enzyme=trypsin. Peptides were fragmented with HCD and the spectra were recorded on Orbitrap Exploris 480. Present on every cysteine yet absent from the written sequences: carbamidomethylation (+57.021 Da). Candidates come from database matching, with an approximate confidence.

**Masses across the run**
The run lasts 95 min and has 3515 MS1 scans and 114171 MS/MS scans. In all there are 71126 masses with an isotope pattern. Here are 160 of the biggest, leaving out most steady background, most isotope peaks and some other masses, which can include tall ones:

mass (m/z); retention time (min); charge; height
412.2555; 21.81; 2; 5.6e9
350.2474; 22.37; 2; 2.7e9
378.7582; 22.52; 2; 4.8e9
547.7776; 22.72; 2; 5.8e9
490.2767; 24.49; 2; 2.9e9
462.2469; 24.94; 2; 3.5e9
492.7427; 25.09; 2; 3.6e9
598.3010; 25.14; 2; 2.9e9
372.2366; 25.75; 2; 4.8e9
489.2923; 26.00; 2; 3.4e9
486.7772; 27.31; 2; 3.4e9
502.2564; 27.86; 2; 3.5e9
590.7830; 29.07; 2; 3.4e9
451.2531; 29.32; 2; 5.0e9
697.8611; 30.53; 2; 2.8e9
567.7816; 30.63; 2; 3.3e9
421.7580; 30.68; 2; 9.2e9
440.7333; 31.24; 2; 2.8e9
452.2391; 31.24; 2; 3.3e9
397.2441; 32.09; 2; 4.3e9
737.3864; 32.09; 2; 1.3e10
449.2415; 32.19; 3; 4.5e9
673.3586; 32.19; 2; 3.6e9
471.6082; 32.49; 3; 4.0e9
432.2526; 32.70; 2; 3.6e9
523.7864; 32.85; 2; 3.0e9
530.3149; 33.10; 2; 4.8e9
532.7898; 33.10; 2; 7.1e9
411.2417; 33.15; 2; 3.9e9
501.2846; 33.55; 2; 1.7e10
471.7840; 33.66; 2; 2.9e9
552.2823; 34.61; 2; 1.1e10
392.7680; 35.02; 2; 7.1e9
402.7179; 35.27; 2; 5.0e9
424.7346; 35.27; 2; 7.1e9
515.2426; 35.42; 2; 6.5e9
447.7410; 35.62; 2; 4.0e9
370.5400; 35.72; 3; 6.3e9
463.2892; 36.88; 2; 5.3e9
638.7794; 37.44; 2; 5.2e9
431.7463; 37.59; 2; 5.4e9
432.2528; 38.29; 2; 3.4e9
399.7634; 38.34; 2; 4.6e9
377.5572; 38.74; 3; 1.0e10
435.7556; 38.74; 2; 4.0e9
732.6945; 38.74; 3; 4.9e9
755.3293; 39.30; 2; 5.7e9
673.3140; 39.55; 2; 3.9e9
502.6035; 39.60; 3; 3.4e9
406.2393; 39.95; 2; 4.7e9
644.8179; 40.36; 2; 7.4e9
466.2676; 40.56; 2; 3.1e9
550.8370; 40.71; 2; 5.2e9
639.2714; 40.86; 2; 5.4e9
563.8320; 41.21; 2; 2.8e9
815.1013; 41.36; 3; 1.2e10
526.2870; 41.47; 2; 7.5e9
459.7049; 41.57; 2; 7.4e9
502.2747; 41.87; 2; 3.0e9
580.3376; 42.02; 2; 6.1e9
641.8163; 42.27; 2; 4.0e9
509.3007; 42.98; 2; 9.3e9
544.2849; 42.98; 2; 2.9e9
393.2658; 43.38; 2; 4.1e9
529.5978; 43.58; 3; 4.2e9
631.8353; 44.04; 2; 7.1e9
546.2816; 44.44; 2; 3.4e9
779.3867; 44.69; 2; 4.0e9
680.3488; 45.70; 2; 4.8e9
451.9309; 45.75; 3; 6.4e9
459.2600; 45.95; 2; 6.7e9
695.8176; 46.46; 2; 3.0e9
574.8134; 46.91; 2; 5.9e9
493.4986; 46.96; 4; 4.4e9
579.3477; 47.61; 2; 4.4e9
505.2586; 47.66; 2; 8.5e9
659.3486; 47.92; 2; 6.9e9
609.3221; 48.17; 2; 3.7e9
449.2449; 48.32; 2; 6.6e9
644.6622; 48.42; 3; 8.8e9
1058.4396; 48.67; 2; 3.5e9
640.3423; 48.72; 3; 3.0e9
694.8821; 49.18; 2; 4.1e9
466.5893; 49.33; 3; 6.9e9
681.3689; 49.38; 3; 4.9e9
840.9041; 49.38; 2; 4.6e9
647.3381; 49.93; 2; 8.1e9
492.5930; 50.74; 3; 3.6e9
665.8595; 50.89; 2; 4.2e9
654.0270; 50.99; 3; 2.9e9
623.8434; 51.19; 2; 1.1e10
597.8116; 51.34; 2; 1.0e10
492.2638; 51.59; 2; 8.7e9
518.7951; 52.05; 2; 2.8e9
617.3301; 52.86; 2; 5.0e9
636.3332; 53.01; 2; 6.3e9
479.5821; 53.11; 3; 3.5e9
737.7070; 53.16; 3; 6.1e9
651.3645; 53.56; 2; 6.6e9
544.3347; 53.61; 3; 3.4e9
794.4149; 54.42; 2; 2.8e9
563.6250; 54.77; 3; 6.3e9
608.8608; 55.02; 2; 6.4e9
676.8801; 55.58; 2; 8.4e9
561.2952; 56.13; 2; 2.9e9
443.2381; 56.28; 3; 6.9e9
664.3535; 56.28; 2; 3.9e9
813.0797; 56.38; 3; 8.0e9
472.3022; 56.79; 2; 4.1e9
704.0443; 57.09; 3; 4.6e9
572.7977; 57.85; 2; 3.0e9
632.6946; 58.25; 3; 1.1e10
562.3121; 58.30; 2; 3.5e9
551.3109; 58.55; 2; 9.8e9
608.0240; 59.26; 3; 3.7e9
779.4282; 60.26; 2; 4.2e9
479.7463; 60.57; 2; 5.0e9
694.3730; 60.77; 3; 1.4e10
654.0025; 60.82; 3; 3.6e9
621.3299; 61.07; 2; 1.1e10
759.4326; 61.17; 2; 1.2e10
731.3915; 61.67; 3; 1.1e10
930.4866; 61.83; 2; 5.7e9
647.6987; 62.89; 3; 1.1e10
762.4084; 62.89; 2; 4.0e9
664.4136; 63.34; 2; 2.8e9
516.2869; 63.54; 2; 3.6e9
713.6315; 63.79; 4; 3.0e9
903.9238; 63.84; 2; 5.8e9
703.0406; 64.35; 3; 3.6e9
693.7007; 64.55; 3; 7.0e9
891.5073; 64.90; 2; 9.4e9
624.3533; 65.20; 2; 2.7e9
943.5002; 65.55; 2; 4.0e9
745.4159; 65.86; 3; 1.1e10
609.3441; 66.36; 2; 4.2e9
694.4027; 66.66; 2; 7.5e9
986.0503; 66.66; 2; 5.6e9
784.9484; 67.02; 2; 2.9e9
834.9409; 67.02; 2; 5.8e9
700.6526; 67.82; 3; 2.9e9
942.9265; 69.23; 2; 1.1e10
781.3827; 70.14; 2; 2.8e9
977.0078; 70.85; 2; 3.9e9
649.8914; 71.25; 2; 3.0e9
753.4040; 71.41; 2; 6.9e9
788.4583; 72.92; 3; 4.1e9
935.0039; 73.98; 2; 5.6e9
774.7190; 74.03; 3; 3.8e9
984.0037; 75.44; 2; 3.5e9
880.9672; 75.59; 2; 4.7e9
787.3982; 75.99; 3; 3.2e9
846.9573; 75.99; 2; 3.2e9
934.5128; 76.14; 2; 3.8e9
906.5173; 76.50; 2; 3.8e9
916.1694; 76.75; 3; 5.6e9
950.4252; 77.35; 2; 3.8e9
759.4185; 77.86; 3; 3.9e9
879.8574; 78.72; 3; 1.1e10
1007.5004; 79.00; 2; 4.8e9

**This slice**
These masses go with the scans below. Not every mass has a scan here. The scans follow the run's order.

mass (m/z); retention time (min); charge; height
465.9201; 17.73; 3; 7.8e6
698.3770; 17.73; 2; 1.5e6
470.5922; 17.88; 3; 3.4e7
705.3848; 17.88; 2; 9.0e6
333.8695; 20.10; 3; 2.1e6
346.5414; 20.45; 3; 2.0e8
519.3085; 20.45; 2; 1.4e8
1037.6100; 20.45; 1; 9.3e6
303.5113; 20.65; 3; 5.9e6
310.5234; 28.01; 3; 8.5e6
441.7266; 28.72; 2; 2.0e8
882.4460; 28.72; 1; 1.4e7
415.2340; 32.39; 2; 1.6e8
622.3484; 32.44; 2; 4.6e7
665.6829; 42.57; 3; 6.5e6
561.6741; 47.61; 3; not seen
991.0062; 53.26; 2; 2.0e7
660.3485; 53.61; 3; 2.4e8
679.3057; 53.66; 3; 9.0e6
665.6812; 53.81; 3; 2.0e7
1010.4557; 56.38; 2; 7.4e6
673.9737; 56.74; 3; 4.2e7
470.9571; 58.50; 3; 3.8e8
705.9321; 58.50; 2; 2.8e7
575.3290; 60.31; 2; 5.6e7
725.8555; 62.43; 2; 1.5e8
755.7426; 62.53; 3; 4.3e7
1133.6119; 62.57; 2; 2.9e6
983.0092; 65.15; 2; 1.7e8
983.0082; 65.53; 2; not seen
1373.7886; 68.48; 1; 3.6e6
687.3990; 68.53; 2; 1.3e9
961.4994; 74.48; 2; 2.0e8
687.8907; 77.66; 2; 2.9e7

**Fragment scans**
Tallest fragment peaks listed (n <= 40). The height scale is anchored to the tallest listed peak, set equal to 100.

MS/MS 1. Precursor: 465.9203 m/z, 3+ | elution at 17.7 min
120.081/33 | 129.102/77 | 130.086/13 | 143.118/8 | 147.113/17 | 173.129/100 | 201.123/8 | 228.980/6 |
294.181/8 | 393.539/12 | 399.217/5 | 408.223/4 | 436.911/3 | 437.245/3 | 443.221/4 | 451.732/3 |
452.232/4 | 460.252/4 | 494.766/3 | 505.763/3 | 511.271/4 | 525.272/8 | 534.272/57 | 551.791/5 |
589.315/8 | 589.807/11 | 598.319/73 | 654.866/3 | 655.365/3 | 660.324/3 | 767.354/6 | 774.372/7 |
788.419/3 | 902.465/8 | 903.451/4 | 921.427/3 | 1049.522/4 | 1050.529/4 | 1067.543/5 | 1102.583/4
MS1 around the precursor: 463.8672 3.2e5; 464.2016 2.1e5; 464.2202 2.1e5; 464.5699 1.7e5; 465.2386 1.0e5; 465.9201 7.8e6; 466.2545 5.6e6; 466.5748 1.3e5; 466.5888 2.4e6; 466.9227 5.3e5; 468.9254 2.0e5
Top hit: SLKGTK[Methyl]TEENFK - 0.85
Labelled peaks: y1 at 147.113, y2 at 294.181, y3 at 408.223, y6 at 767.354, y8(2+) at 505.763, y9 at 1067.543, y9(2+) at 534.272, y10(2+) at 598.319, y10(3+) at 399.217, y11(2+) at 654.866, y11(3+) at 436.911, b2 at 201.123, b9(2+) at 494.766, b10 at 1102.583, b10(2+) at 551.791, y1-H2O at 129.102, y1-NH3 at 130.086, y9-H2O at 1049.522, y9-H2O(2+) at 525.272, y10-H2O(2+) at 589.315, y10-NH3(2+) at 589.807, a2 at 173.129, prec-NH3(3+) at 460.252, immonium F at 120.081, y11(3+)+i at 437.245, y11(2+)+i at 655.365, y9-H2O+i at 1050.529

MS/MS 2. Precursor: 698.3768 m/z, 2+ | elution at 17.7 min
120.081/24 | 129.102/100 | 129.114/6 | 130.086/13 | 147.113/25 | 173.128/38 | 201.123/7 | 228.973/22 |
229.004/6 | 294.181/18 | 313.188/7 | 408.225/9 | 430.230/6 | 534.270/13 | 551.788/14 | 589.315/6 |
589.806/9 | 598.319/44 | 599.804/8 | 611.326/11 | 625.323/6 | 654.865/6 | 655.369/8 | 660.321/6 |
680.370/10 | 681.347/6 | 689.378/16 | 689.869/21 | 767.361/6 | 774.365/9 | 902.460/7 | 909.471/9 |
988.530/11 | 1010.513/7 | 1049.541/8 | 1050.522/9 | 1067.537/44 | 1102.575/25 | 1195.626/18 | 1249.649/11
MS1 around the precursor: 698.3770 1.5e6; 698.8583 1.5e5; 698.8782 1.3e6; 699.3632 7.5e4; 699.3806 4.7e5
The same neutral mass as scan 1, in a different charge state and at about the same time. Recurring here: scan 1's y1, y2, y3, y6, y9, y9(2+), y10(2+) and y11(2+).
Top hit: SLKGTK[Methyl]TEENFK - 0.85
Labelled peaks: y1 at 147.113, y2 at 294.181, y3 at 408.225, y6 at 767.361, y7 at 909.471, y8 at 1010.513, y9 at 1067.537, y9(2+) at 534.270, y10 at 1195.626, y10(2+) at 598.319, y11(2+) at 654.865, b2 at 201.123, b9 at 988.530, b10 at 1102.575, b10(2+) at 551.788, b11 at 1249.649, b11(2+) at 625.323, y1-H2O at 129.102, y1-NH3 at 130.086, y9-H2O at 1049.541, y9-NH3 at 1050.522, y10-H2O(2+) at 589.315, y10-NH3(2+) at 589.806, a2 at 173.128, prec-H2O(2+) at 689.378, prec-NH3(2+) at 689.869, immonium F at 120.081, y11(2+)+i at 655.369

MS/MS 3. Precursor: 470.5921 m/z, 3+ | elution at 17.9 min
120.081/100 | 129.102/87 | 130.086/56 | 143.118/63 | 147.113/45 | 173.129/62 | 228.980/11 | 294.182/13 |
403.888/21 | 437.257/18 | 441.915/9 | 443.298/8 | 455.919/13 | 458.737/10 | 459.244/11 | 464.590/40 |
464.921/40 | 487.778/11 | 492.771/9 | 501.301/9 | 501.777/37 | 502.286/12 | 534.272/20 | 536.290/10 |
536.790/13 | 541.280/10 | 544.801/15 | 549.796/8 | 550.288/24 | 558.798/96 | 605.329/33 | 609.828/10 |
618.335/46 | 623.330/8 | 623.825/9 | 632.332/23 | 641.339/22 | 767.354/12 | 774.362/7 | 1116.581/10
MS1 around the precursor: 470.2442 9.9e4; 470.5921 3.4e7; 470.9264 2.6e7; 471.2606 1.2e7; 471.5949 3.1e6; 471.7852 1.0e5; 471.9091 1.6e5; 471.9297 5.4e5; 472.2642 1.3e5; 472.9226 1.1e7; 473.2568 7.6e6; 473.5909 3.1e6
Against scan 1, the neutral mass is about 14.02 Da heavier. Shared peaks include scan 1's y1, y2, y6 and y9(2+). Moved by the same mass, divided by the ion's charge: scan 1's b9(2+) to 501.777, b10 to 1116.581, b10(2+) to 558.798, y10(2+) to 605.329, y10(3+) to 403.888.
Top hit: SLK[Methyl]GTK[Methyl]TEENFK - 0.85
Labelled peaks: y1 at 147.113, y2 at 294.182, y6 at 767.354, y9(2+) at 534.272, y10(2+) at 605.329, y10(3+) at 403.888, b5 at 501.301, b8(2+) at 437.257, b9(2+) at 501.777, b10 at 1116.581, b10(2+) at 558.798, b11(2+) at 632.332, y1-H2O at 129.102, y1-NH3 at 130.086, b9-H2O(2+) at 492.771, b10-H2O(2+) at 549.796, b10-NH3(2+) at 550.288, b11-H2O(2+) at 623.330, b11-NH3(2+) at 623.825, a2 at 173.129, prec-H2O(3+) at 464.590, prec-NH3(3+) at 464.921, internal-K[Methyl]GTK[Methyl] at 443.298, immonium F at 120.081

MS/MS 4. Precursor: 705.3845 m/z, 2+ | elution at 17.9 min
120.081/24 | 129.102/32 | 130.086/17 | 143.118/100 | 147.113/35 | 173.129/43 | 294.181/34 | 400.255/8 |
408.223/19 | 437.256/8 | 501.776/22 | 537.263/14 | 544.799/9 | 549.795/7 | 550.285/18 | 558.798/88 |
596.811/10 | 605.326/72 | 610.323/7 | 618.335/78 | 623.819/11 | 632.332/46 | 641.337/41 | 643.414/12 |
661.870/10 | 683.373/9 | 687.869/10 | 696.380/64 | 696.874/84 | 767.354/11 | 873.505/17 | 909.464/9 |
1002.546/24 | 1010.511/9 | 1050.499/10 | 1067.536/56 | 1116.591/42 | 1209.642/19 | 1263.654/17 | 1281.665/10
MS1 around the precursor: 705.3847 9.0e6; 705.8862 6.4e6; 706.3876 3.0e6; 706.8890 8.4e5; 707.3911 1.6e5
The same neutral mass as scan 3, at another charge and at about the same time. The peaks in common include that scan's b9(2+), b10, b10(2+), b11(2+), y1, y2, y6 and y10(2+).
Top hit: SLK[Methyl]GTK[Methyl]TEENFK - 0.90
Labelled peaks: y1 at 147.113, y2 at 294.181, y3 at 408.223, y4 at 537.263, y6 at 767.354, y7 at 909.464, y8 at 1010.511, y9 at 1067.536, y10 at 1209.642, y10(2+) at 605.326, y11(2+) at 661.870, b4 at 400.255, b6 at 643.414, b8 at 873.505, b8(2+) at 437.256, b9 at 1002.546, b9(2+) at 501.776, b10 at 1116.591, b10(2+) at 558.798, b11 at 1263.654, b11(2+) at 632.332, y1-H2O at 129.102, y1-NH3 at 130.086, y9-NH3 at 1050.499, y10-NH3(2+) at 596.811, b10-H2O(2+) at 549.795, b10-NH3(2+) at 550.285, b11-NH3(2+) at 623.819, a2 at 173.129, prec-H2O(2+) at 696.380, prec-NH3(2+) at 696.874, immonium F at 120.081

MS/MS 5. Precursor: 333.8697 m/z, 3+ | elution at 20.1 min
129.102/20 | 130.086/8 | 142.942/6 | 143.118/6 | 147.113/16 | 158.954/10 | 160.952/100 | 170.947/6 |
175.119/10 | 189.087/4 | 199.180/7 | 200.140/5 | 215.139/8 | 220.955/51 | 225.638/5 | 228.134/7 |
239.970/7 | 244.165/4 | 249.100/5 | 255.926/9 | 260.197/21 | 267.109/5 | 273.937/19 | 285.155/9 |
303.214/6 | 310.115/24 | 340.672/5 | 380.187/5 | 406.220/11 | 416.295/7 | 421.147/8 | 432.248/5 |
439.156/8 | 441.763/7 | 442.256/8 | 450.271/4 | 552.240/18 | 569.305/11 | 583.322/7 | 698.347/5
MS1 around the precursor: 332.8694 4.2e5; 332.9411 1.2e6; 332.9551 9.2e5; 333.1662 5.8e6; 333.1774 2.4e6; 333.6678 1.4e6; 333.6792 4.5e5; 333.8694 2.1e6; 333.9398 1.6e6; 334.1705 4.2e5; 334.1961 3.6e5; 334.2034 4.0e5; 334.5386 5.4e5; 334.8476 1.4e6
Top hit: VQENIIKR - 0.90
Labelled peaks: y1 at 175.119, y2 at 303.214, y3 at 416.295, b2 at 228.134, y7-H2O(2+) at 441.763, y7-NH3(2+) at 442.256, a2 at 200.140

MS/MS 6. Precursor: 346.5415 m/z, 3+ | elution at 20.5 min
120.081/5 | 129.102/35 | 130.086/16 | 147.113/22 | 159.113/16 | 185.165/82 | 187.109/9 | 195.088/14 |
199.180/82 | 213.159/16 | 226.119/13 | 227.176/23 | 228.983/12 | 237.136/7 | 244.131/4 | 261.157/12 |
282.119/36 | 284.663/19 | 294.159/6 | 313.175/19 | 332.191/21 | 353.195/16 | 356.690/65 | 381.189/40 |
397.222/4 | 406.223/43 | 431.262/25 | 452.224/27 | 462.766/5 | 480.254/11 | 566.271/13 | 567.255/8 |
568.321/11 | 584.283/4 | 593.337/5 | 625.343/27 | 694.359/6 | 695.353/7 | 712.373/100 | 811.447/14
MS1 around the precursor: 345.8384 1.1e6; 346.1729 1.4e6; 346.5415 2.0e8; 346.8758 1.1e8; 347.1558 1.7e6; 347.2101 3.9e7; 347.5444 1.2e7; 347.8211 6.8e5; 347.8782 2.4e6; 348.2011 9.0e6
Top hit: ILVSGHVANK - 0.99
Labelled peaks: y1 at 147.113, y2 at 261.157, y3 at 332.191, y4 at 431.262, y5 at 568.321, y5(2+) at 284.663, y6 at 625.343, y6(2+) at 313.175, y7 at 712.373, y7(2+) at 356.690, y8 at 811.447, y8(2+) at 406.223, y9(2+) at 462.766, b2 at 227.176, y1-H2O at 129.102, y1-NH3 at 130.086, y2-NH3 at 244.131, y7-H2O at 694.359, y7-NH3 at 695.353, y8-H2O(2+) at 397.222, a2 at 199.180, internal-VS-CO at 159.113, internal-LV-CO at 185.165, internal-VS at 187.109, internal-GH at 195.088, internal-LV at 213.159, internal-HV at 237.136, internal-SGH at 282.119, internal-GHV at 294.159, internal-VSGH at 381.189

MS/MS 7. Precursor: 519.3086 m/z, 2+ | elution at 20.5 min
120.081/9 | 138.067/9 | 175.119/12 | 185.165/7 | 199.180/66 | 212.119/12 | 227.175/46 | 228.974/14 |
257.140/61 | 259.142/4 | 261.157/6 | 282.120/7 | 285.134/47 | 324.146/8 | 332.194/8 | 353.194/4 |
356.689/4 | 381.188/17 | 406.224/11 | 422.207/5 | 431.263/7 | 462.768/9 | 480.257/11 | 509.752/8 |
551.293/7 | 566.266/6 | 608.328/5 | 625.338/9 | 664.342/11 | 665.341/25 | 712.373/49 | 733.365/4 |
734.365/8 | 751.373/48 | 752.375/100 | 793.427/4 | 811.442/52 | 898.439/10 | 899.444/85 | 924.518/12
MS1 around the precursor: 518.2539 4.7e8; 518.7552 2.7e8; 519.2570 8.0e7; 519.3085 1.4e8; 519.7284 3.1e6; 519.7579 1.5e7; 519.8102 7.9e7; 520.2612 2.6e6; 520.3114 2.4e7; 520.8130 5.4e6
The same neutral mass as scan 6, at another charge and at about the same time. Recurring here: scan 6's y3, y4, y6, y7, y7(2+), y8, y8(2+) and y9(2+).
Top hit: ILVSGHVANK - 0.99
Labelled peaks: y2 at 261.157, y3 at 332.194, y4 at 431.263, y6 at 625.338, y7 at 712.373, y7(2+) at 356.689, y8 at 811.442, y8(2+) at 406.224, y9 at 924.518, y9(2+) at 462.768, b2 at 227.175, y5-NH3 at 551.293, y8-H2O at 793.427, a2 at 199.180, internal-SGH at 282.120, internal-VSGH at 381.188

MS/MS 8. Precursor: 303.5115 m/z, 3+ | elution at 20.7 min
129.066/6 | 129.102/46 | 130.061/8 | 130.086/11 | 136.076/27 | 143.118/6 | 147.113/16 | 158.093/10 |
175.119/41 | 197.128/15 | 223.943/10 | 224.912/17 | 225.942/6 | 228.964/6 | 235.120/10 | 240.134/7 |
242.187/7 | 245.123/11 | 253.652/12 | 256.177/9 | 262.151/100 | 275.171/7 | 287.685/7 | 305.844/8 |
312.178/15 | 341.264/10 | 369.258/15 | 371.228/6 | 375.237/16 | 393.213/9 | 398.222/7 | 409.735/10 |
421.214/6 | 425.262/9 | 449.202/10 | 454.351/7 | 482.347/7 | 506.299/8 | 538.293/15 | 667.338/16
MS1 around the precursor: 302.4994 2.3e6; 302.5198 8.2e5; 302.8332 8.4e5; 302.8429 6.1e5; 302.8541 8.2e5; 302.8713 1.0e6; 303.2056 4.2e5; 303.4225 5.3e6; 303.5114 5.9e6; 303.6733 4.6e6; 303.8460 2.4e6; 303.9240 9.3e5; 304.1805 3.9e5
Top hit: LKEYISR - 0.99
Labelled peaks: y1 at 175.119, y2 at 262.151, y3 at 375.237, y4 at 538.293, y5 at 667.338, y6(2+) at 398.222, b2 at 242.187, b3 at 371.228, y1-NH3 at 158.093, y2-NH3 at 245.123, immonium Y at 136.076

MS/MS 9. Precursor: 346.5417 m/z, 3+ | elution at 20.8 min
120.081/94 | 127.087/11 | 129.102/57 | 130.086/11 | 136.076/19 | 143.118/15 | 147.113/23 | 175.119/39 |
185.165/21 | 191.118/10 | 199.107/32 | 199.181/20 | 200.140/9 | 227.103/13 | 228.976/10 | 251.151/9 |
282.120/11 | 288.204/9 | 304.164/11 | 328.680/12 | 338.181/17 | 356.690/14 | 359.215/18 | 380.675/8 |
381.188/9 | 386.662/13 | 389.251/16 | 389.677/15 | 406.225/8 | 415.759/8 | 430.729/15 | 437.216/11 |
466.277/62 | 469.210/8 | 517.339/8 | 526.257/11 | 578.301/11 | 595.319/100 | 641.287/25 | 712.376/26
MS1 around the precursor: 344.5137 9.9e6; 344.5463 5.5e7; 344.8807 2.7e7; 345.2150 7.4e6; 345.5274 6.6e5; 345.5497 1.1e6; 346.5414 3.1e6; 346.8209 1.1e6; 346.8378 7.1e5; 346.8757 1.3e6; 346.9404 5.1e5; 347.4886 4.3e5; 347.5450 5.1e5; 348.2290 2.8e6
Same precursor as scan 6 and at about the same time. The peaks in common include that scan's y1, y7, y7(2+) and y8(2+).
Top hit: ILVSGHVANK - 0.90
Labelled peaks: y1 at 147.113, y7 at 712.376, y7(2+) at 356.690, y8(2+) at 406.225, y1-H2O at 129.102, y1-NH3 at 130.086, a2 at 199.181

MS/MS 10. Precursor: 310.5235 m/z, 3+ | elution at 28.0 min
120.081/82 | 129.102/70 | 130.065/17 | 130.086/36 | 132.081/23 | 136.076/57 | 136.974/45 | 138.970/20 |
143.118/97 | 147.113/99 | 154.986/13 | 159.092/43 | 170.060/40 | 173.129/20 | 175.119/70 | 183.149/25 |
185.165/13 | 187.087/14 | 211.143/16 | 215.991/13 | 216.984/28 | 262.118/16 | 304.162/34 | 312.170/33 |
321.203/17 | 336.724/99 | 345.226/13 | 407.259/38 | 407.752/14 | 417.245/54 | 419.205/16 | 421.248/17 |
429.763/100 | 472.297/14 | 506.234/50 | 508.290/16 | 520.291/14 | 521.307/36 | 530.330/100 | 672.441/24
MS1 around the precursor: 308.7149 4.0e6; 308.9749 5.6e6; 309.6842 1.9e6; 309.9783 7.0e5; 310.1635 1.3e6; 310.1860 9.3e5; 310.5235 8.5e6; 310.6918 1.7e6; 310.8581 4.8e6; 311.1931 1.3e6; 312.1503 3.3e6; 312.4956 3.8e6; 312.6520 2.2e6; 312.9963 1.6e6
Top hit: AWK[Methyl]IIER - 0.90
Labelled peaks: y1 at 175.119, y2 at 304.162, y3 at 417.245, y4 at 530.330, y5 at 672.441, y5(2+) at 336.724, y6(2+) at 429.763, y6-NH3(2+) at 421.248, immonium W at 159.092

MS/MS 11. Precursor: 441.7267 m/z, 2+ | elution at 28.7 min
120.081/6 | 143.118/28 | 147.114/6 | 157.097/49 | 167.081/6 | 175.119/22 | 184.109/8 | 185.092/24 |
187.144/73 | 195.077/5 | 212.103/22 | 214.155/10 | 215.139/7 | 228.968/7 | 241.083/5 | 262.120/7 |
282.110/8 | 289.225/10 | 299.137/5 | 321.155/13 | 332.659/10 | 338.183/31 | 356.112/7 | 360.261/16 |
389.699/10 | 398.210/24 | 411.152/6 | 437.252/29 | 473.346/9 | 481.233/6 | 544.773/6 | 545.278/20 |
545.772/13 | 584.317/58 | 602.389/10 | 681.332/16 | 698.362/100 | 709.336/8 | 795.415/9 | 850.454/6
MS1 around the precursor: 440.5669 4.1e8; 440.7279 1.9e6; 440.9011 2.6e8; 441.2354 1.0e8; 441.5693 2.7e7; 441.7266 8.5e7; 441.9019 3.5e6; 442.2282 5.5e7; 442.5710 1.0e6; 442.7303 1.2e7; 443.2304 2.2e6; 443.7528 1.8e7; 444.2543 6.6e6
Top hit: SPNFVYR - 0.99
Labelled peaks: y1 at 175.119, y2 at 338.183, y3 at 437.252, y4 at 584.317, y5 at 698.362, y6 at 795.415, y6(2+) at 398.210, b2 at 185.092, b3 at 299.137, b5 at 545.278, y2-NH3 at 321.155, y5-NH3 at 681.332, y6-NH3(2+) at 389.699, b2-H2O at 167.081, b3-NH3 at 282.110, a2 at 157.097, internal-PN-CO at 184.109, internal-PN at 212.103, internal-NF at 262.120, immonium F at 120.081

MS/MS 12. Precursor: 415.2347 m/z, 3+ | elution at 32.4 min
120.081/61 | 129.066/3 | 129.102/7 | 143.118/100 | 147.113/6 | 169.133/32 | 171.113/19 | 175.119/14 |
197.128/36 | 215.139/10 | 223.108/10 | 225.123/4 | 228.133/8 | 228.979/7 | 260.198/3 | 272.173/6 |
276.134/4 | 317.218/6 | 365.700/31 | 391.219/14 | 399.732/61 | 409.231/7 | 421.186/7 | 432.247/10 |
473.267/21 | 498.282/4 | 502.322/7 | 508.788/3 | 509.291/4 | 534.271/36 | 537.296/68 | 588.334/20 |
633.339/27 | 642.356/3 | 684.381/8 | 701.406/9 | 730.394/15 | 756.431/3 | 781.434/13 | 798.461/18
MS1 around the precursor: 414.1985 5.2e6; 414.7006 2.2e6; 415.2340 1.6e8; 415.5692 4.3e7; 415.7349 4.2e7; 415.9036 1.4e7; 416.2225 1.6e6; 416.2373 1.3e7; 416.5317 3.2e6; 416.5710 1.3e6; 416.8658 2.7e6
Top hit: GLGAFPSVSRPR - 0.99
Labelled peaks: y1 at 175.119, y2 at 272.173, y6 at 701.406, y7 at 798.461, y7(2+) at 399.732, y8(2+) at 473.267, y9(2+) at 508.788, y10(2+) at 537.296, b2 at 171.113, b3 at 228.133, y4-NH3 at 498.282, y6-NH3 at 684.381, y7-NH3 at 781.434, y7-NH3(2+) at 391.219, a2 at 143.118, prec-H2O(3+) at 409.231, internal-GA at 129.066, internal-GAF at 276.134, immonium F at 120.081
Likely also present: VPVLMDR, 2+, precursor 415.23. Ions: b2 at 197.128, y3 at 421.186, y4 at 534.271, y5 at 633.339, y6 at 730.394

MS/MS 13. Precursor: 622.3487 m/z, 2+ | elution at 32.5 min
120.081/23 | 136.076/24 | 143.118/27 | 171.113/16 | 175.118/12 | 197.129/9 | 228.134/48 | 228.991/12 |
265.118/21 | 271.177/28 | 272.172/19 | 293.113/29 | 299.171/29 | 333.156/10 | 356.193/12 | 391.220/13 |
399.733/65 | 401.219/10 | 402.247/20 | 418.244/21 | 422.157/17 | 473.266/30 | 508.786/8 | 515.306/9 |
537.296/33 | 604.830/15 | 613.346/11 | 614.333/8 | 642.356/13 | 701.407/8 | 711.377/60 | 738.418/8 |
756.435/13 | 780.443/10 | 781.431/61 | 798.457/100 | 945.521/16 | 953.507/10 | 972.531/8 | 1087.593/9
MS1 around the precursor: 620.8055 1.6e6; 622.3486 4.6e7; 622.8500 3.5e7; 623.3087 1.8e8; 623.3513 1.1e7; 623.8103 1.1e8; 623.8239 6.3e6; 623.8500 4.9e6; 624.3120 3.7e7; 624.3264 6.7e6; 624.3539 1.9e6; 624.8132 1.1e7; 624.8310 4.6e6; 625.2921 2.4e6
Same neutral mass as scan 12, at another charge and at about the same time. The peaks in common include scan 12's y1, y2, y6, y7, y7(2+), y8(2+), y9(2+) and y10(2+).
Top hit: GLGAFPSVSRPR - 0.99
Labelled peaks: y1 at 175.118, y2 at 272.172, y4 at 515.306, y6 at 701.407, y7 at 798.457, y7(2+) at 399.733, y8 at 945.521, y8(2+) at 473.266, y9(2+) at 508.786, y10(2+) at 537.296, b2 at 171.113, b3 at 228.134, b4 at 299.171, b10 at 972.531, y7-H2O at 780.443, y7-NH3 at 781.431, y7-NH3(2+) at 391.220, b8-H2O at 711.377, a2 at 143.118, a4 at 271.177, prec-H2O(2+) at 613.346, immonium F at 120.081

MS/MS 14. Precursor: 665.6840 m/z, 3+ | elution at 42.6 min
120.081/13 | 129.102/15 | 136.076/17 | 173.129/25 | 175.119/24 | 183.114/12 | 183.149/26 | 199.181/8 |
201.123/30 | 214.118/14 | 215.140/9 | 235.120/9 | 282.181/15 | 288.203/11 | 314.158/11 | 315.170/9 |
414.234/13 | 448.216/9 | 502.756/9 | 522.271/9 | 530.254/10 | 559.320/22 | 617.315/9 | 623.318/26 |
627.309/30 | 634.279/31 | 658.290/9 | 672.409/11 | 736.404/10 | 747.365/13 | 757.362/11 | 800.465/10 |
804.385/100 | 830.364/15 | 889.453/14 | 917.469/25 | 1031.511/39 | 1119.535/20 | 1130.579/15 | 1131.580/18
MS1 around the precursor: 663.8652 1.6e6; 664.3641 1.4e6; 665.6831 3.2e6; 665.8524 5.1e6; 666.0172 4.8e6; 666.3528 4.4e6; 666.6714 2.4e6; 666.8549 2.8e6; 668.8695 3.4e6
Top hit: ISQPHPTQLEQITSLM[Oxidation]R - 0.90
Labelled peaks: y1 at 175.119, y4 at 522.271, y5 at 623.318, y6 at 736.404, b2 at 201.123, b8 at 889.453, b10 at 1131.580, y5-CH4SO at 559.320, y6-CH4SO at 672.409, y7-CH4SO at 800.465, b2-H2O at 183.114, a2 at 173.129
Likely also present: VTVNIGLGESGER, 2+, precursor 665.85. Ions: b4 at 414.234, y4 at 448.216, y6 at 634.279, y7 at 747.365, y8 at 804.385, y9 at 917.469, y10 at 1031.511, y11 at 1130.579

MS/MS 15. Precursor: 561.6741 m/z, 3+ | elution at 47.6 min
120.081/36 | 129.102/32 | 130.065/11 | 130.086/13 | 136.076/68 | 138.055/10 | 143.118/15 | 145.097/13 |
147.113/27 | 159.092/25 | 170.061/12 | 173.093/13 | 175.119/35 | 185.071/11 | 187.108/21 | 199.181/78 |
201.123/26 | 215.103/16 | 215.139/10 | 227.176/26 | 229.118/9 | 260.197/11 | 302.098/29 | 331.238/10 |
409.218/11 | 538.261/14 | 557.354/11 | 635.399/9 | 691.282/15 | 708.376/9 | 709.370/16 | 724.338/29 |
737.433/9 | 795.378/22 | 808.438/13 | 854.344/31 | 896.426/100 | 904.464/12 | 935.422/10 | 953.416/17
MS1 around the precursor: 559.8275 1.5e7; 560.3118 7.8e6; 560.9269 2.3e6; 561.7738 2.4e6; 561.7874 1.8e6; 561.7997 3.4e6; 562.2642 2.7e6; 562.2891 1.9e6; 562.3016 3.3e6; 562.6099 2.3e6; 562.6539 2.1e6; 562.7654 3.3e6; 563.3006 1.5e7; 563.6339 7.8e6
Top hit: EVVELPLKK[Methyl]PELFK - 0.15 / EVVELPLK[Methyl]KPELFK - 0.15
Same sequence; the site is what is uncertain.
Labelled peaks (top candidate): y1 at 147.113, y9(2+) at 557.354, b2 at 229.118, y1-H2O at 129.102, y1-NH3 at 130.086, a2 at 201.123, immonium F at 120.081

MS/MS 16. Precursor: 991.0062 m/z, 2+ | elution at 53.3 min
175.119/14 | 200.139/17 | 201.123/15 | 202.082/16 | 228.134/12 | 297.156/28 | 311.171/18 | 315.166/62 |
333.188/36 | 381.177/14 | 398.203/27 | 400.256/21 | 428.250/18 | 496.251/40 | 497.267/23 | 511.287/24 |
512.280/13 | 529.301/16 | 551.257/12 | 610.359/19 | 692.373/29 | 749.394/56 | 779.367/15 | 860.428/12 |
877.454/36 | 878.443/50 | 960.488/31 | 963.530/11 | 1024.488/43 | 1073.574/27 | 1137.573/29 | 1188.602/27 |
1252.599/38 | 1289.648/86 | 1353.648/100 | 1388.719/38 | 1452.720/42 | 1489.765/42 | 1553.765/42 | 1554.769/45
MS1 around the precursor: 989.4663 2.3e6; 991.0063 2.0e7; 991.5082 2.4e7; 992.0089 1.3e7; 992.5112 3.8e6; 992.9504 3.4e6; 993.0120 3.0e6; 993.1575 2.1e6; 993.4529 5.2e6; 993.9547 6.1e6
Top hit: LSNLTVTDIM[Oxidation]QGPVYGTR - 0.99
Labelled peaks: y1 at 175.119, y3 at 333.188, y4 at 496.251, y6 at 692.373, y7 at 749.394, y8 at 877.454, y9 at 1024.488, y10 at 1137.573, y11 at 1252.599, y12 at 1353.648, y13 at 1452.720, y14 at 1553.765, b2 at 201.123, b3 at 315.166, b4 at 428.250, b5 at 529.301, b12 at 1289.648, y8-NH3 at 860.428, y9-CH4SO at 960.488, y10-CH4SO at 1073.574, y11-CH4SO at 1188.602, y13-CH4SO at 1388.719, y14-CH4SO at 1489.765, b3-H2O at 297.156, b5-H2O at 511.287, b6-H2O at 610.359, a4 at 400.256, internal-NL-CO at 200.139, internal-SN at 202.082, internal-NL at 228.134, y14+i at 1554.769

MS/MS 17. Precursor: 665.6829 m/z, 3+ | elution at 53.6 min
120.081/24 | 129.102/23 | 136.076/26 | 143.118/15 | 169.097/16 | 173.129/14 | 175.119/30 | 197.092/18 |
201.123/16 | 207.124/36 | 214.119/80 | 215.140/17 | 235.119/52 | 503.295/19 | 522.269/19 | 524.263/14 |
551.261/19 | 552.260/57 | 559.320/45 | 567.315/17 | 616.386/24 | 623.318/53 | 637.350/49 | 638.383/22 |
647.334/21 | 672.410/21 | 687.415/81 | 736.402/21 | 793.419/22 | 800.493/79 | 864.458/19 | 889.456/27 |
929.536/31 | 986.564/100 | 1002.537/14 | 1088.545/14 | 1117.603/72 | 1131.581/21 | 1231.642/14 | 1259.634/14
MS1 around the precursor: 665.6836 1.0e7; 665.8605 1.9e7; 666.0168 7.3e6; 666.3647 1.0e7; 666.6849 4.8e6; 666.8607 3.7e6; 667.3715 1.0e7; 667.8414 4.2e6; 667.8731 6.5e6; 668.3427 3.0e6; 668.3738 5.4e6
Same precursor as scan 14, but 11 min later. Shared peaks include that scan's b2, b8, b10, y1, y4, y5 and y6.
Top hit: ISQPHPTQLEQITSLM[Oxidation]R - 0.99
Labelled peaks: y1 at 175.119, y4 at 522.269, y5 at 623.318, y6 at 736.402, y7 at 864.458, b2 at 201.123, b8 at 889.456, b9 at 1002.537, b10 at 1131.581, b11 at 1259.634, y5-CH4SO at 559.320, a2 at 173.129
Likely also present: VNMGEIAINTIR, 2+, precursor 665.86. Ions: b2 at 214.119, y4 at 503.295, y6 at 687.415, y7 at 800.493, y8 at 929.536, y9 at 986.564, y10 at 1117.603, y11 at 1231.642

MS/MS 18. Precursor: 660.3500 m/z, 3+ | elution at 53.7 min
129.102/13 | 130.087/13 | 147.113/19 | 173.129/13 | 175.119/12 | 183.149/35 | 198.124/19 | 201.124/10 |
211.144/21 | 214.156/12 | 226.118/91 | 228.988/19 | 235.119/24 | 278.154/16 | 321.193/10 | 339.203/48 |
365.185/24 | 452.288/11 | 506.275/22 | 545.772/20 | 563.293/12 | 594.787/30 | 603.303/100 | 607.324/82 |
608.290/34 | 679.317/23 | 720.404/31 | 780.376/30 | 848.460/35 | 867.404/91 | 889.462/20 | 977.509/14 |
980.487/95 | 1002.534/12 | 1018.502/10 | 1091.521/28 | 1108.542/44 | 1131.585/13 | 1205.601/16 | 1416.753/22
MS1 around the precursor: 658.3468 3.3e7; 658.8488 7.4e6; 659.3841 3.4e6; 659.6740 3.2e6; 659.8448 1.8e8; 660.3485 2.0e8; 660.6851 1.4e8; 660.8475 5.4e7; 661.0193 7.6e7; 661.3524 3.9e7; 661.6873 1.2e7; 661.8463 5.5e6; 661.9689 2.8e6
Against scan 17, this peptide measures about 16.00 Da lighter. Recurring here: scan 17's b2, b8, b9, b10 and y1. Shifted by that mass: that scan's y4 to 506.275, y5 to 607.324, y6 to 720.404, y7 to 848.460.
Top hit: ISQPHPTQLEQITSLMR - 0.99
Labelled peaks: y1 at 175.119, y4 at 506.275, y5 at 607.324, y6 at 720.404, y7 at 848.460, y8 at 977.509, y12 at 1416.753, b2 at 201.124, b5 at 563.293, b8 at 889.462, b9 at 1002.534, b10 at 1131.585, a2 at 173.129

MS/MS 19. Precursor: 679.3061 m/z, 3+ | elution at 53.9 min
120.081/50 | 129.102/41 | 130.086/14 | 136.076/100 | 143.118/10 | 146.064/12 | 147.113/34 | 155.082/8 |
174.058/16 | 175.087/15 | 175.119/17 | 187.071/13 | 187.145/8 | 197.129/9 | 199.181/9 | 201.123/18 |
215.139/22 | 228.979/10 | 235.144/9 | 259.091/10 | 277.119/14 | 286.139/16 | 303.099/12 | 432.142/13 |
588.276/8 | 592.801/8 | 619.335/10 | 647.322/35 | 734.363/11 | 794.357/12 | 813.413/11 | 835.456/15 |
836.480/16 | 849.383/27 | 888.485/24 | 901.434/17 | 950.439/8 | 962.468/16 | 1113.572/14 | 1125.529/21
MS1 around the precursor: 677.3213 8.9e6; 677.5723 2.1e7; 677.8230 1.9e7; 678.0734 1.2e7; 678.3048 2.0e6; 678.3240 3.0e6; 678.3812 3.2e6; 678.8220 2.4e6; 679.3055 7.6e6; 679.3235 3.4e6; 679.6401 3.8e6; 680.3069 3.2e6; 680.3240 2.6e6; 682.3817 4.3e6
Top hit: EGYVGEFEYIDDGRW[Oxidation]GK - 0.70
Labelled peaks: y1 at 147.113, y5 at 619.335, y6 at 734.363, y7 at 849.383, y8 at 962.468, y9 at 1125.529, y13(2+) at 794.357, b2 at 187.071, y1-H2O at 129.102, y1-NH3 at 130.086, internal-EF at 277.119, internal-VGE at 286.139, immonium F at 120.081, immonium Y at 136.076

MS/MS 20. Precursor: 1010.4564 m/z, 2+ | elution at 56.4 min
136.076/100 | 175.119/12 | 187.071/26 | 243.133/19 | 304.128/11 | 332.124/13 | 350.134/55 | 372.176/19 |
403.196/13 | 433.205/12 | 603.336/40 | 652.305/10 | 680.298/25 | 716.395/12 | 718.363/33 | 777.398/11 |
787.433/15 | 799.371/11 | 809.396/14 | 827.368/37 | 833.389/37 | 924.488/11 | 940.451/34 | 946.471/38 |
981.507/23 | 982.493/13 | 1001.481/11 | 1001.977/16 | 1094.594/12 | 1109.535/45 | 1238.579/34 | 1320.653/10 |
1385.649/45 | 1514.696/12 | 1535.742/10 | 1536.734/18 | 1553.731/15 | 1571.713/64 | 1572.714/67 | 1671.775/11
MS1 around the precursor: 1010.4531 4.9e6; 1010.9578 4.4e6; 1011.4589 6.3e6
Top hit: EGYVGEFEYIDDGRWGK - 0.99
Labelled peaks: y5 at 603.336, y6 at 718.363, y7 at 833.389, y8 at 946.471, y9 at 1109.535, y10 at 1238.579, y11 at 1385.649, y12 at 1514.696, y13 at 1571.713, b2 at 187.071, b3 at 350.134, b3-H2O at 332.124, internal-VGEF at 433.205, immonium Y at 136.076, y13+i at 1572.714

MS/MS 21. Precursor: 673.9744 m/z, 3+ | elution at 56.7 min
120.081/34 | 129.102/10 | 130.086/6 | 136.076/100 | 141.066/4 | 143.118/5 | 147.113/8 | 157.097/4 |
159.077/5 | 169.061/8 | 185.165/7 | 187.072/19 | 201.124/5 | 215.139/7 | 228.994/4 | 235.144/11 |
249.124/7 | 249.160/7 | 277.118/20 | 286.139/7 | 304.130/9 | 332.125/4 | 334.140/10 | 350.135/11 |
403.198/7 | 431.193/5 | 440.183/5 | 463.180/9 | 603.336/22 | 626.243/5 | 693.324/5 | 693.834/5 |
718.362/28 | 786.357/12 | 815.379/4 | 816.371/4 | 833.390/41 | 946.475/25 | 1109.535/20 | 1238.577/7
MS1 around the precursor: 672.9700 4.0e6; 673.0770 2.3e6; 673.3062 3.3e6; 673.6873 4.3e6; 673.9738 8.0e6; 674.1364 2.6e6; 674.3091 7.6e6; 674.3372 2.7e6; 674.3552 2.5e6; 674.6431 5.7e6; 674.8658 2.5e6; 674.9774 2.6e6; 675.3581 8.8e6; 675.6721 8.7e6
Same neutral mass as scan 20, in a different charge state and at about the same time. Recurring here: that scan's b2, b3, y5, y6, y7, y8, y9 and y10.
Top hit: EGYVGEFEYIDDGRWGK - 0.99
Labelled peaks: y1 at 147.113, y5 at 603.336, y6 at 718.362, y7 at 833.390, y8 at 946.475, y9 at 1109.535, y10 at 1238.577, y11(2+) at 693.324, y13(2+) at 786.357, b2 at 187.072, b3 at 350.135, y1-H2O at 129.102, y1-NH3 at 130.086, y7-H2O at 815.379, b2-H2O at 169.061, b3-H2O at 332.125, b4-H2O at 431.193, a2 at 159.077, internal-VG at 157.097, internal-EF-CO at 249.124, internal-EF at 277.118, internal-VGE at 286.139, internal-GEF at 334.140, internal-FEY at 440.183, internal-GEFE at 463.180, immonium F at 120.081, immonium Y at 136.076

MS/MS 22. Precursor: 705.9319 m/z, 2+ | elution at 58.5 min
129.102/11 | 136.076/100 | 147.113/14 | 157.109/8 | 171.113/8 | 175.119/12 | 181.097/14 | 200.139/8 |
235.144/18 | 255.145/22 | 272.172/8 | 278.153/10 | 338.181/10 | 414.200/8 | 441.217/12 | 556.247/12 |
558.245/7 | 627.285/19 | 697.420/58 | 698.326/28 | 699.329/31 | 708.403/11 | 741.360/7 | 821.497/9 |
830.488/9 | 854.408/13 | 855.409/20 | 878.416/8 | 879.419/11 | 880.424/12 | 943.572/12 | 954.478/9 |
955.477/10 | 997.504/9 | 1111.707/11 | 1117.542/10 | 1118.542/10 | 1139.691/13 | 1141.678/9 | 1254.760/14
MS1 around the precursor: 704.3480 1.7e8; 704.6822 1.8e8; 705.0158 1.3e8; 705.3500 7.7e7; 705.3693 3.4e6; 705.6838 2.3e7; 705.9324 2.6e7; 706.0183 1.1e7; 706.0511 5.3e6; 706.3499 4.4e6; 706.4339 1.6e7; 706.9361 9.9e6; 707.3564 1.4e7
Top hit: RLFSLVNIPVPR - 0.99
Labelled peaks: y1 at 175.119, y2 at 272.172, y10 at 1141.678, y11 at 1254.760, b7 at 830.488, b8 at 943.572, b10 at 1139.691, y1-H2O at 157.109, y2-NH3 at 255.145, prec-NH3(2+) at 697.420

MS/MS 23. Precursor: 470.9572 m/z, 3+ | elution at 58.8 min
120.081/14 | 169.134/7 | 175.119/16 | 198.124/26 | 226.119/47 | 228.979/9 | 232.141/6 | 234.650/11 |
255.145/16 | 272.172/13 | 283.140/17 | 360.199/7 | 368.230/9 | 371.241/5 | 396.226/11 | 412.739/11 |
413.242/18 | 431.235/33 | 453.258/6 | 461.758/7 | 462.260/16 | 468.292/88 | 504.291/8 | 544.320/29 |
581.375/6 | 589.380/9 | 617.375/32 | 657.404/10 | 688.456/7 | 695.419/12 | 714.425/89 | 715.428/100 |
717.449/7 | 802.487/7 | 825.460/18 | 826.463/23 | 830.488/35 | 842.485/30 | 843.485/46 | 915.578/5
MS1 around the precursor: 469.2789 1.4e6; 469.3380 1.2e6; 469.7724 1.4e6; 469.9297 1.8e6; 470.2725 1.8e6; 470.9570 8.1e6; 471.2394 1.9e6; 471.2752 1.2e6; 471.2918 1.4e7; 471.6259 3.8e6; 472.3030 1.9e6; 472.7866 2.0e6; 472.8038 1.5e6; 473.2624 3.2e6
Same neutral mass as scan 22, in a different charge state and at about the same time. The peaks in common include scan 22's b7, y1 and y2.
Top hit: RLFSLVNIPVPR - 0.99
Labelled peaks: y1 at 175.119, y2 at 272.172, y3 at 371.241, y4 at 468.292, y4(2+) at 234.650, y5 at 581.375, y6 at 695.419, b4 at 504.291, b5 at 617.375, b7 at 830.488, y2-NH3 at 255.145, a5 at 589.380, a7 at 802.487, immonium F at 120.081

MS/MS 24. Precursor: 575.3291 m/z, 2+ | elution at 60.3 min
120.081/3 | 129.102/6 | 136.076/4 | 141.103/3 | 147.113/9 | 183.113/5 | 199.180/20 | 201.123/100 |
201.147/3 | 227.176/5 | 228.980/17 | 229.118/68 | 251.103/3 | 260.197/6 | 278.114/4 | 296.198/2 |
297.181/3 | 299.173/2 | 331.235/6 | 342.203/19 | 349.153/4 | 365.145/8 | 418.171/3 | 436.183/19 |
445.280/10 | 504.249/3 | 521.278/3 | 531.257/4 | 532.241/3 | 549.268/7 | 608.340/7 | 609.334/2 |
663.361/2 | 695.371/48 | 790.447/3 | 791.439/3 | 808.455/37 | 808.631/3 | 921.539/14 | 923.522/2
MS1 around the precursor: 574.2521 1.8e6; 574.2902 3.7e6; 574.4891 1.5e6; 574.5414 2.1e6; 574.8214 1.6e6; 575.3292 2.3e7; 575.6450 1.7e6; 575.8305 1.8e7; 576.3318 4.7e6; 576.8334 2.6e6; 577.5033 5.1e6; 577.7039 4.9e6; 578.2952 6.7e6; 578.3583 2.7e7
Top hit: DLLISYNALK - 0.80 / DLLLSYNALK - 0.20
These differ only by I and L, which have the same mass.
Labelled peaks (top candidate): y1 at 147.113, y2 at 260.197, y3 at 331.235, y4 at 445.280, y5 at 608.340, y6 at 695.371, y7 at 808.455, y8 at 921.539, b2 at 229.118, b3 at 342.203, y1-H2O at 129.102, y7-H2O at 790.447, y7-NH3 at 791.439, a2 at 201.123, internal-LL-CO at 199.180, internal-LL at 227.176, internal-SY at 251.103, internal-YN at 278.114, internal-NAL at 299.173, internal-YNA at 349.153, internal-SYN at 365.145, internal-SYNA at 436.183, immonium Y at 136.076

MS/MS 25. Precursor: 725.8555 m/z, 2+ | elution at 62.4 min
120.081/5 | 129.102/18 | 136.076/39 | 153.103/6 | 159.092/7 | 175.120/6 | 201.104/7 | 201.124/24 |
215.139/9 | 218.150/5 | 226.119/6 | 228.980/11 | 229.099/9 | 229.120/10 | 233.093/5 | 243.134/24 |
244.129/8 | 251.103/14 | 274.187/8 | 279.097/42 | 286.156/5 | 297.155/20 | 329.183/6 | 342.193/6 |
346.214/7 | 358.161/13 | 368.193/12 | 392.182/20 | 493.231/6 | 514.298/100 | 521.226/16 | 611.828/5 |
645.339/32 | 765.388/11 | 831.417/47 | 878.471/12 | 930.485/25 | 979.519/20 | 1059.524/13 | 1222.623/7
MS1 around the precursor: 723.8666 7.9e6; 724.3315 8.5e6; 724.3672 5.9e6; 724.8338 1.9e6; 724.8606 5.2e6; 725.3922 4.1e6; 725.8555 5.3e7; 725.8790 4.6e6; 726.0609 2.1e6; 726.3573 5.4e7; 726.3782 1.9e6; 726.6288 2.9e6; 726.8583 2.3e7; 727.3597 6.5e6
Top hit: YDLEVWMPAQAK - 0.99
Labelled peaks: y2 at 218.150, y5 at 514.298, y6 at 645.339, y7 at 831.417, y8 at 930.485, y9 at 1059.524, b2 at 279.097, b3 at 392.182, b4 at 521.226, y1-H2O at 129.102, y2-NH3 at 201.124, y3-NH3 at 329.183, a2 at 251.103, a4 at 493.231, internal-MP-CO at 201.104, internal-LE-CO at 215.139, internal-MP at 229.099, internal-DL at 229.120, internal-LE at 243.134, internal-VW at 286.156, internal-PAQ at 297.155, internal-DLE at 358.161, internal-PAQA at 368.193, immonium Y at 136.076, immonium W at 159.092

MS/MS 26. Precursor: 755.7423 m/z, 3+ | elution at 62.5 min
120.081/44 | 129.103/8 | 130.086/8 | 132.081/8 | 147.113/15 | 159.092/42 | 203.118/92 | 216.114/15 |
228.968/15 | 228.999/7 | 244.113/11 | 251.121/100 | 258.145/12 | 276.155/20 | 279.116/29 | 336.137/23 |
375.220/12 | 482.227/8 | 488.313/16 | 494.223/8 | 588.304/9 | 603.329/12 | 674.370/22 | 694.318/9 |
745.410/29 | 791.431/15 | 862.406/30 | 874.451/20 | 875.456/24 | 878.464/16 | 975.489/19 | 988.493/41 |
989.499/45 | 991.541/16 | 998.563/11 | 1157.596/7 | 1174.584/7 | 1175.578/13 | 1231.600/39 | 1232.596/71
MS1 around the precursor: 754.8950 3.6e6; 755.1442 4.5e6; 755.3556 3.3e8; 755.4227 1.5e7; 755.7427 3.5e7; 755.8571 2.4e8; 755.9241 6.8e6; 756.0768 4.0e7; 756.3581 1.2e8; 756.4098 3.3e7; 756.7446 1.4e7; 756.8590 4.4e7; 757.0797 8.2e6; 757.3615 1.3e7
Top hit: RYAESSPALVTVISPIVGYDK - 0.90
Labelled peaks: y1 at 147.113, y4 at 482.227, y7 at 791.431, y8 at 878.464, y9 at 991.541, b6 at 694.318, b8 at 862.406, b9 at 975.489, b11(2+) at 588.304, y1-H2O at 129.103, y1-NH3 at 130.086, b11-H2O at 1157.596
Likely also present: FMGWNEAADLVEK, 2+, precursor 755.35. Ions: y2 at 276.155, b2 at 279.116, b3 at 336.137, y6 at 674.370, y7 at 745.410, y8 at 874.451, y9 at 988.493, y11 at 1231.600

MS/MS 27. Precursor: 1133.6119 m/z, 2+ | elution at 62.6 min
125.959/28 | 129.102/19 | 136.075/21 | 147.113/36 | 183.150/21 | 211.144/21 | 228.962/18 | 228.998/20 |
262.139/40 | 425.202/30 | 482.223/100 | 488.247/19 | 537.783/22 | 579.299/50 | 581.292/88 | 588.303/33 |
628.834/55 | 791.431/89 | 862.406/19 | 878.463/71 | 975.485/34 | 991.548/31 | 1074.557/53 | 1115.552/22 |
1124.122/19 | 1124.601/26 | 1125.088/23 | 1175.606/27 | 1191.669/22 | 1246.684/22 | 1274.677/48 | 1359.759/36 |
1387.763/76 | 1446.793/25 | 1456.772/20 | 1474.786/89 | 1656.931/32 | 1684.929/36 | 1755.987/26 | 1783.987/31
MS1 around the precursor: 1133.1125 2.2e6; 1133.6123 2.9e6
Top hit: RYAESSPALVTVISPIVGYDK picked at isotope +1 - 0.99
Labelled peaks: y1 at 147.113, y2 at 262.139, y3 at 425.202, y4 at 482.223, y5 at 581.292, y7 at 791.431, y8 at 878.463, y9 at 991.548, y11 at 1191.669, b8 at 862.406, b9 at 975.485, b10 at 1074.557, b10(2+) at 537.783, b11 at 1175.606, b11(2+) at 588.303, b12 at 1274.677, b13 at 1387.763, b14 at 1474.786, b16 at 1684.929, b17 at 1783.987, y1-H2O at 129.102, b11-H2O(2+) at 579.299, b12-H2O(2+) at 628.834, b14-H2O at 1456.772, a12 at 1246.684, a13 at 1359.759, a14 at 1446.793, a16 at 1656.931, prec-NH3(2+) at 1124.601, internal-PI-CO at 183.150, internal-PI at 211.144, immonium Y at 136.075

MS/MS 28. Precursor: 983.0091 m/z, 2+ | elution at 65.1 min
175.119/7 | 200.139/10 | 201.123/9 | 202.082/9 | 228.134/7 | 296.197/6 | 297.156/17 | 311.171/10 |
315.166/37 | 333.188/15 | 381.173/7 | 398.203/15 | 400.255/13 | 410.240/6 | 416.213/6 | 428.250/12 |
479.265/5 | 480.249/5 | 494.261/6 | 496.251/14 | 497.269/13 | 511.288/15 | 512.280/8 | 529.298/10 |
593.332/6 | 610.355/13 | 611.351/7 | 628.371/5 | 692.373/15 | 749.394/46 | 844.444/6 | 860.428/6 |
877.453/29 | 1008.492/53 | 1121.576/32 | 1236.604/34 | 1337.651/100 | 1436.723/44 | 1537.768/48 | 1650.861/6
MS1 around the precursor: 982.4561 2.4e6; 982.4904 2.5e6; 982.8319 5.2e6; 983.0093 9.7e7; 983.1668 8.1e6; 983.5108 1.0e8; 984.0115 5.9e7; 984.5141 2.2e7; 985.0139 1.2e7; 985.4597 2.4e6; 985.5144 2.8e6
Compared with scan 16, this peptide measures about 15.99 Da lighter. Shared peaks include that scan's b4, b5, y1, y3, y4, y6, y7 and y8. Moved by the same mass: that scan's y9 to 1008.492, y10 to 1121.576, y11 to 1236.604, y12 to 1337.651, y13 to 1436.723.
Top hit: LSNLTVTDIMQGPVYGTR - 0.99
Labelled peaks: y1 at 175.119, y3 at 333.188, y4 at 496.251, y6 at 692.373, y7 at 749.394, y8 at 877.453, y9 at 1008.492, y10 at 1121.576, y11 at 1236.604, y12 at 1337.651, y13 at 1436.723, y14 at 1537.768, y15 at 1650.861, b2 at 201.123, b3 at 315.166, b4 at 428.250, b5 at 529.298, b6 at 628.371, b8 at 844.444, y8-NH3 at 860.428, b3-H2O at 297.156, b4-H2O at 410.240, b5-H2O at 511.288, b6-H2O at 610.355, a4 at 400.255, internal-NL-CO at 200.139, internal-SN at 202.082, internal-NL at 228.134, internal-SNLT at 416.213

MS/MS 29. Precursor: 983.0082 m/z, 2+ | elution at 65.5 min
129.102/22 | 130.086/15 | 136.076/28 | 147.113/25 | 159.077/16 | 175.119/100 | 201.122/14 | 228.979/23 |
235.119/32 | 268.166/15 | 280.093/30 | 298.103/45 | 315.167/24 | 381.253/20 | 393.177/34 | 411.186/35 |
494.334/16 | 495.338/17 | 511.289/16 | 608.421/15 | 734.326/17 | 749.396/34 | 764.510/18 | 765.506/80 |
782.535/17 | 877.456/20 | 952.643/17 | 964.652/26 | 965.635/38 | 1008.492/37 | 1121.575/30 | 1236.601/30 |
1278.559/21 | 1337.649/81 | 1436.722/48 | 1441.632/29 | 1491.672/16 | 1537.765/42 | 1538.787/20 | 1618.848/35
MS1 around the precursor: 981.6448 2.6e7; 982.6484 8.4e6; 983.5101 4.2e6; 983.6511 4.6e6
The same precursor as scan 28 and at about the same time. Shared peaks include that scan's y7, y8, y9, y10, y11, y12, y13 and y14.
Top hit: LSNLTVTDIMQGPVYGTR - 0.99
Labelled peaks: y1 at 175.119, y7 at 749.396, y8 at 877.456, y9 at 1008.492, y10 at 1121.575, y11 at 1236.601, y12 at 1337.649, y13 at 1436.722, y14 at 1537.765, b2 at 201.122, b3 at 315.167, b5-H2O at 511.289, internal-GT at 159.077, immonium Y at 136.076

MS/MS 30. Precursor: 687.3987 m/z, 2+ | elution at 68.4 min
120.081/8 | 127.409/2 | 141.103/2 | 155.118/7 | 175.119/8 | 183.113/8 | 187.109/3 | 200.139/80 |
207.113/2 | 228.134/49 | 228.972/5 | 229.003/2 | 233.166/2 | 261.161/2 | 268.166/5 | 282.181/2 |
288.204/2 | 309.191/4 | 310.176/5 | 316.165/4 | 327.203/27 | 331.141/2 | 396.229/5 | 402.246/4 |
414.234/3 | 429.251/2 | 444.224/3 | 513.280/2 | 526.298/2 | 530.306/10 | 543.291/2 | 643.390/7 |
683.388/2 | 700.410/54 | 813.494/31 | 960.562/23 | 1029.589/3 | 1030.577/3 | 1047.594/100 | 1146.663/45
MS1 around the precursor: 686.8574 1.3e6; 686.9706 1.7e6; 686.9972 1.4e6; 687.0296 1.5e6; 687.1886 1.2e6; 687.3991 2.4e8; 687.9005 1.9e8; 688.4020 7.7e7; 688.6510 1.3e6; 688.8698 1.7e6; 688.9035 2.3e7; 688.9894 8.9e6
Top hit: NLVSFLGIQNIR - 0.99
Labelled peaks: y1 at 175.119, y2 at 288.204, y3 at 402.246, y4 at 530.306, y5 at 643.390, y6 at 700.410, y7 at 813.494, y8 at 960.562, y9 at 1047.594, y10 at 1146.663, b2 at 228.134, b3 at 327.203, b4 at 414.234, y4-NH3 at 513.280, y6-NH3 at 683.388, y9-H2O at 1029.589, y9-NH3 at 1030.577, b3-H2O at 309.191, b3-NH3 at 310.176, b5-H2O at 543.291, a2 at 200.139, internal-VS at 187.109, internal-FL-CO at 233.166, internal-FL at 261.161, immonium F at 120.081

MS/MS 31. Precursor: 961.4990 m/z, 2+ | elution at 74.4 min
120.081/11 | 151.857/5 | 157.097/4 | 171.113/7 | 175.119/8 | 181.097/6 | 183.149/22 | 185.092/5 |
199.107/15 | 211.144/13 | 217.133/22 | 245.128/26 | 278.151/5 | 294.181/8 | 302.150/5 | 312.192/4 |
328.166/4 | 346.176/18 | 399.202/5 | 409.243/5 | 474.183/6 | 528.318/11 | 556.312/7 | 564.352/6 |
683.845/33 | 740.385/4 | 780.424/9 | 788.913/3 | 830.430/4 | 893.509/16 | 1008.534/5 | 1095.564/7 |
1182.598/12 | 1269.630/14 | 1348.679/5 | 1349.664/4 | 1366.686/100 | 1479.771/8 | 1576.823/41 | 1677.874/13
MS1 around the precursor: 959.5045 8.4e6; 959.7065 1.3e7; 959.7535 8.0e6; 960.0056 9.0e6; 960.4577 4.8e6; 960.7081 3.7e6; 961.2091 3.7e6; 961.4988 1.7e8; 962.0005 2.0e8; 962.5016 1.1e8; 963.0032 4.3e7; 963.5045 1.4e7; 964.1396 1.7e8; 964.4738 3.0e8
Top hit: unassigned

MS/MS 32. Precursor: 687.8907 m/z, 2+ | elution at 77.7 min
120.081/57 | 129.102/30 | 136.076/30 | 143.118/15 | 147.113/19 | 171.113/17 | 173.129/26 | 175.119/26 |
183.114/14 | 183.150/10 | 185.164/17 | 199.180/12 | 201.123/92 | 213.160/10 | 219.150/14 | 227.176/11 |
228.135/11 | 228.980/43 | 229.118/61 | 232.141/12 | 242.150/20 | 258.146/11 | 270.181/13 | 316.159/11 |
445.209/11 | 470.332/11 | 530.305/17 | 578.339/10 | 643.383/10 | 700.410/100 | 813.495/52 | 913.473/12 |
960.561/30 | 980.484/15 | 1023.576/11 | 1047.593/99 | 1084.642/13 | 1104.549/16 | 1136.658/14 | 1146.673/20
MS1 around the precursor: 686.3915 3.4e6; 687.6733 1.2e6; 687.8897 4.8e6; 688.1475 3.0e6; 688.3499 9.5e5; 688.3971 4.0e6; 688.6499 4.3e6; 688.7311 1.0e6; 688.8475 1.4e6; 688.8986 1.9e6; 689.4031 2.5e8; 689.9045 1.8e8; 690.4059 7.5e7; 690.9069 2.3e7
Relative to scan 30, this peptide measures about 0.98 Da heavier. Recurring here: that scan's y1, y4, y5, y6, y7, y8, y9 and y10. Shifted by that mass: that scan's b2 to 229.118.
Top hit: N[Deamidated]LVSFLGIQNIR - 0.95
Labelled peaks: y1 at 175.119, y4 at 530.305, y5 at 643.383, y6 at 700.410, y7 at 813.495, y8 at 960.561, y9 at 1047.593, y10 at 1146.673, b2 at 229.118, a2 at 201.123, internal-LG-CO at 143.118, internal-LG at 171.113, internal-LV-CO at 185.164, internal-LV at 213.160, internal-NI at 228.135, internal-IQ at 242.150, immonium F at 120.081

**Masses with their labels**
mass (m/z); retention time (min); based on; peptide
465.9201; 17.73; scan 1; SLKGTK[Methyl]TEENFK
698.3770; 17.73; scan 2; SLKGTK[Methyl]TEENFK
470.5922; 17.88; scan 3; SLK[Methyl]GTK[Methyl]TEENFK
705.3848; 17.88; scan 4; SLK[Methyl]GTK[Methyl]TEENFK
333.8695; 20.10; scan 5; VQENIIKR
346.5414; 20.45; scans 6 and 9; ILVSGHVANK
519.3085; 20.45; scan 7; ILVSGHVANK
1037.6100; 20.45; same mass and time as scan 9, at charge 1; ILVSGHVANK
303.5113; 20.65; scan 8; LKEYISR
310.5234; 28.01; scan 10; AWK[Methyl]IIER
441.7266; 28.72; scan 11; SPNFVYR
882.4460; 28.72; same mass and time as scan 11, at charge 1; SPNFVYR
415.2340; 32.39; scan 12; GLGAFPSVSRPR
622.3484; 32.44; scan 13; GLGAFPSVSRPR
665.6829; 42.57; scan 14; ISQPHPTQLEQITSLM[Oxidation]R
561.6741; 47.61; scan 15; EVVELPLKK[Methyl]PELFK (only a guess)
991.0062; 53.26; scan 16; LSNLTVTDIM[Oxidation]QGPVYGTR
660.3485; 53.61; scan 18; ISQPHPTQLEQITSLMR
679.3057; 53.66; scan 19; EGYVGEFEYIDDGRW[Oxidation]GK (uncertain)
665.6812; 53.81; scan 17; ISQPHPTQLEQITSLM[Oxidation]R
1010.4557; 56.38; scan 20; EGYVGEFEYIDDGRWGK
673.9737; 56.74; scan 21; EGYVGEFEYIDDGRWGK
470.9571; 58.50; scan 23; RLFSLVNIPVPR
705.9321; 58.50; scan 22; RLFSLVNIPVPR
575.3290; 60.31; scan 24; DLLISYNALK (I or L uncertain)
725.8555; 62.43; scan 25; YDLEVWMPAQAK
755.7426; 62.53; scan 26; RYAESSPALVTVISPIVGYDK
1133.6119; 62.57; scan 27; RYAESSPALVTVISPIVGYDK picked at isotope +1
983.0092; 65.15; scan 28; LSNLTVTDIMQGPVYGTR
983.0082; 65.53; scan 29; LSNLTVTDIMQGPVYGTR
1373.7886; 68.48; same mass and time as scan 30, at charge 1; NLVSFLGIQNIR
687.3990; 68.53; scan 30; NLVSFLGIQNIR
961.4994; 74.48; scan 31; unassigned
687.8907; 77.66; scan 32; N[Deamidated]LVSFLGIQNIR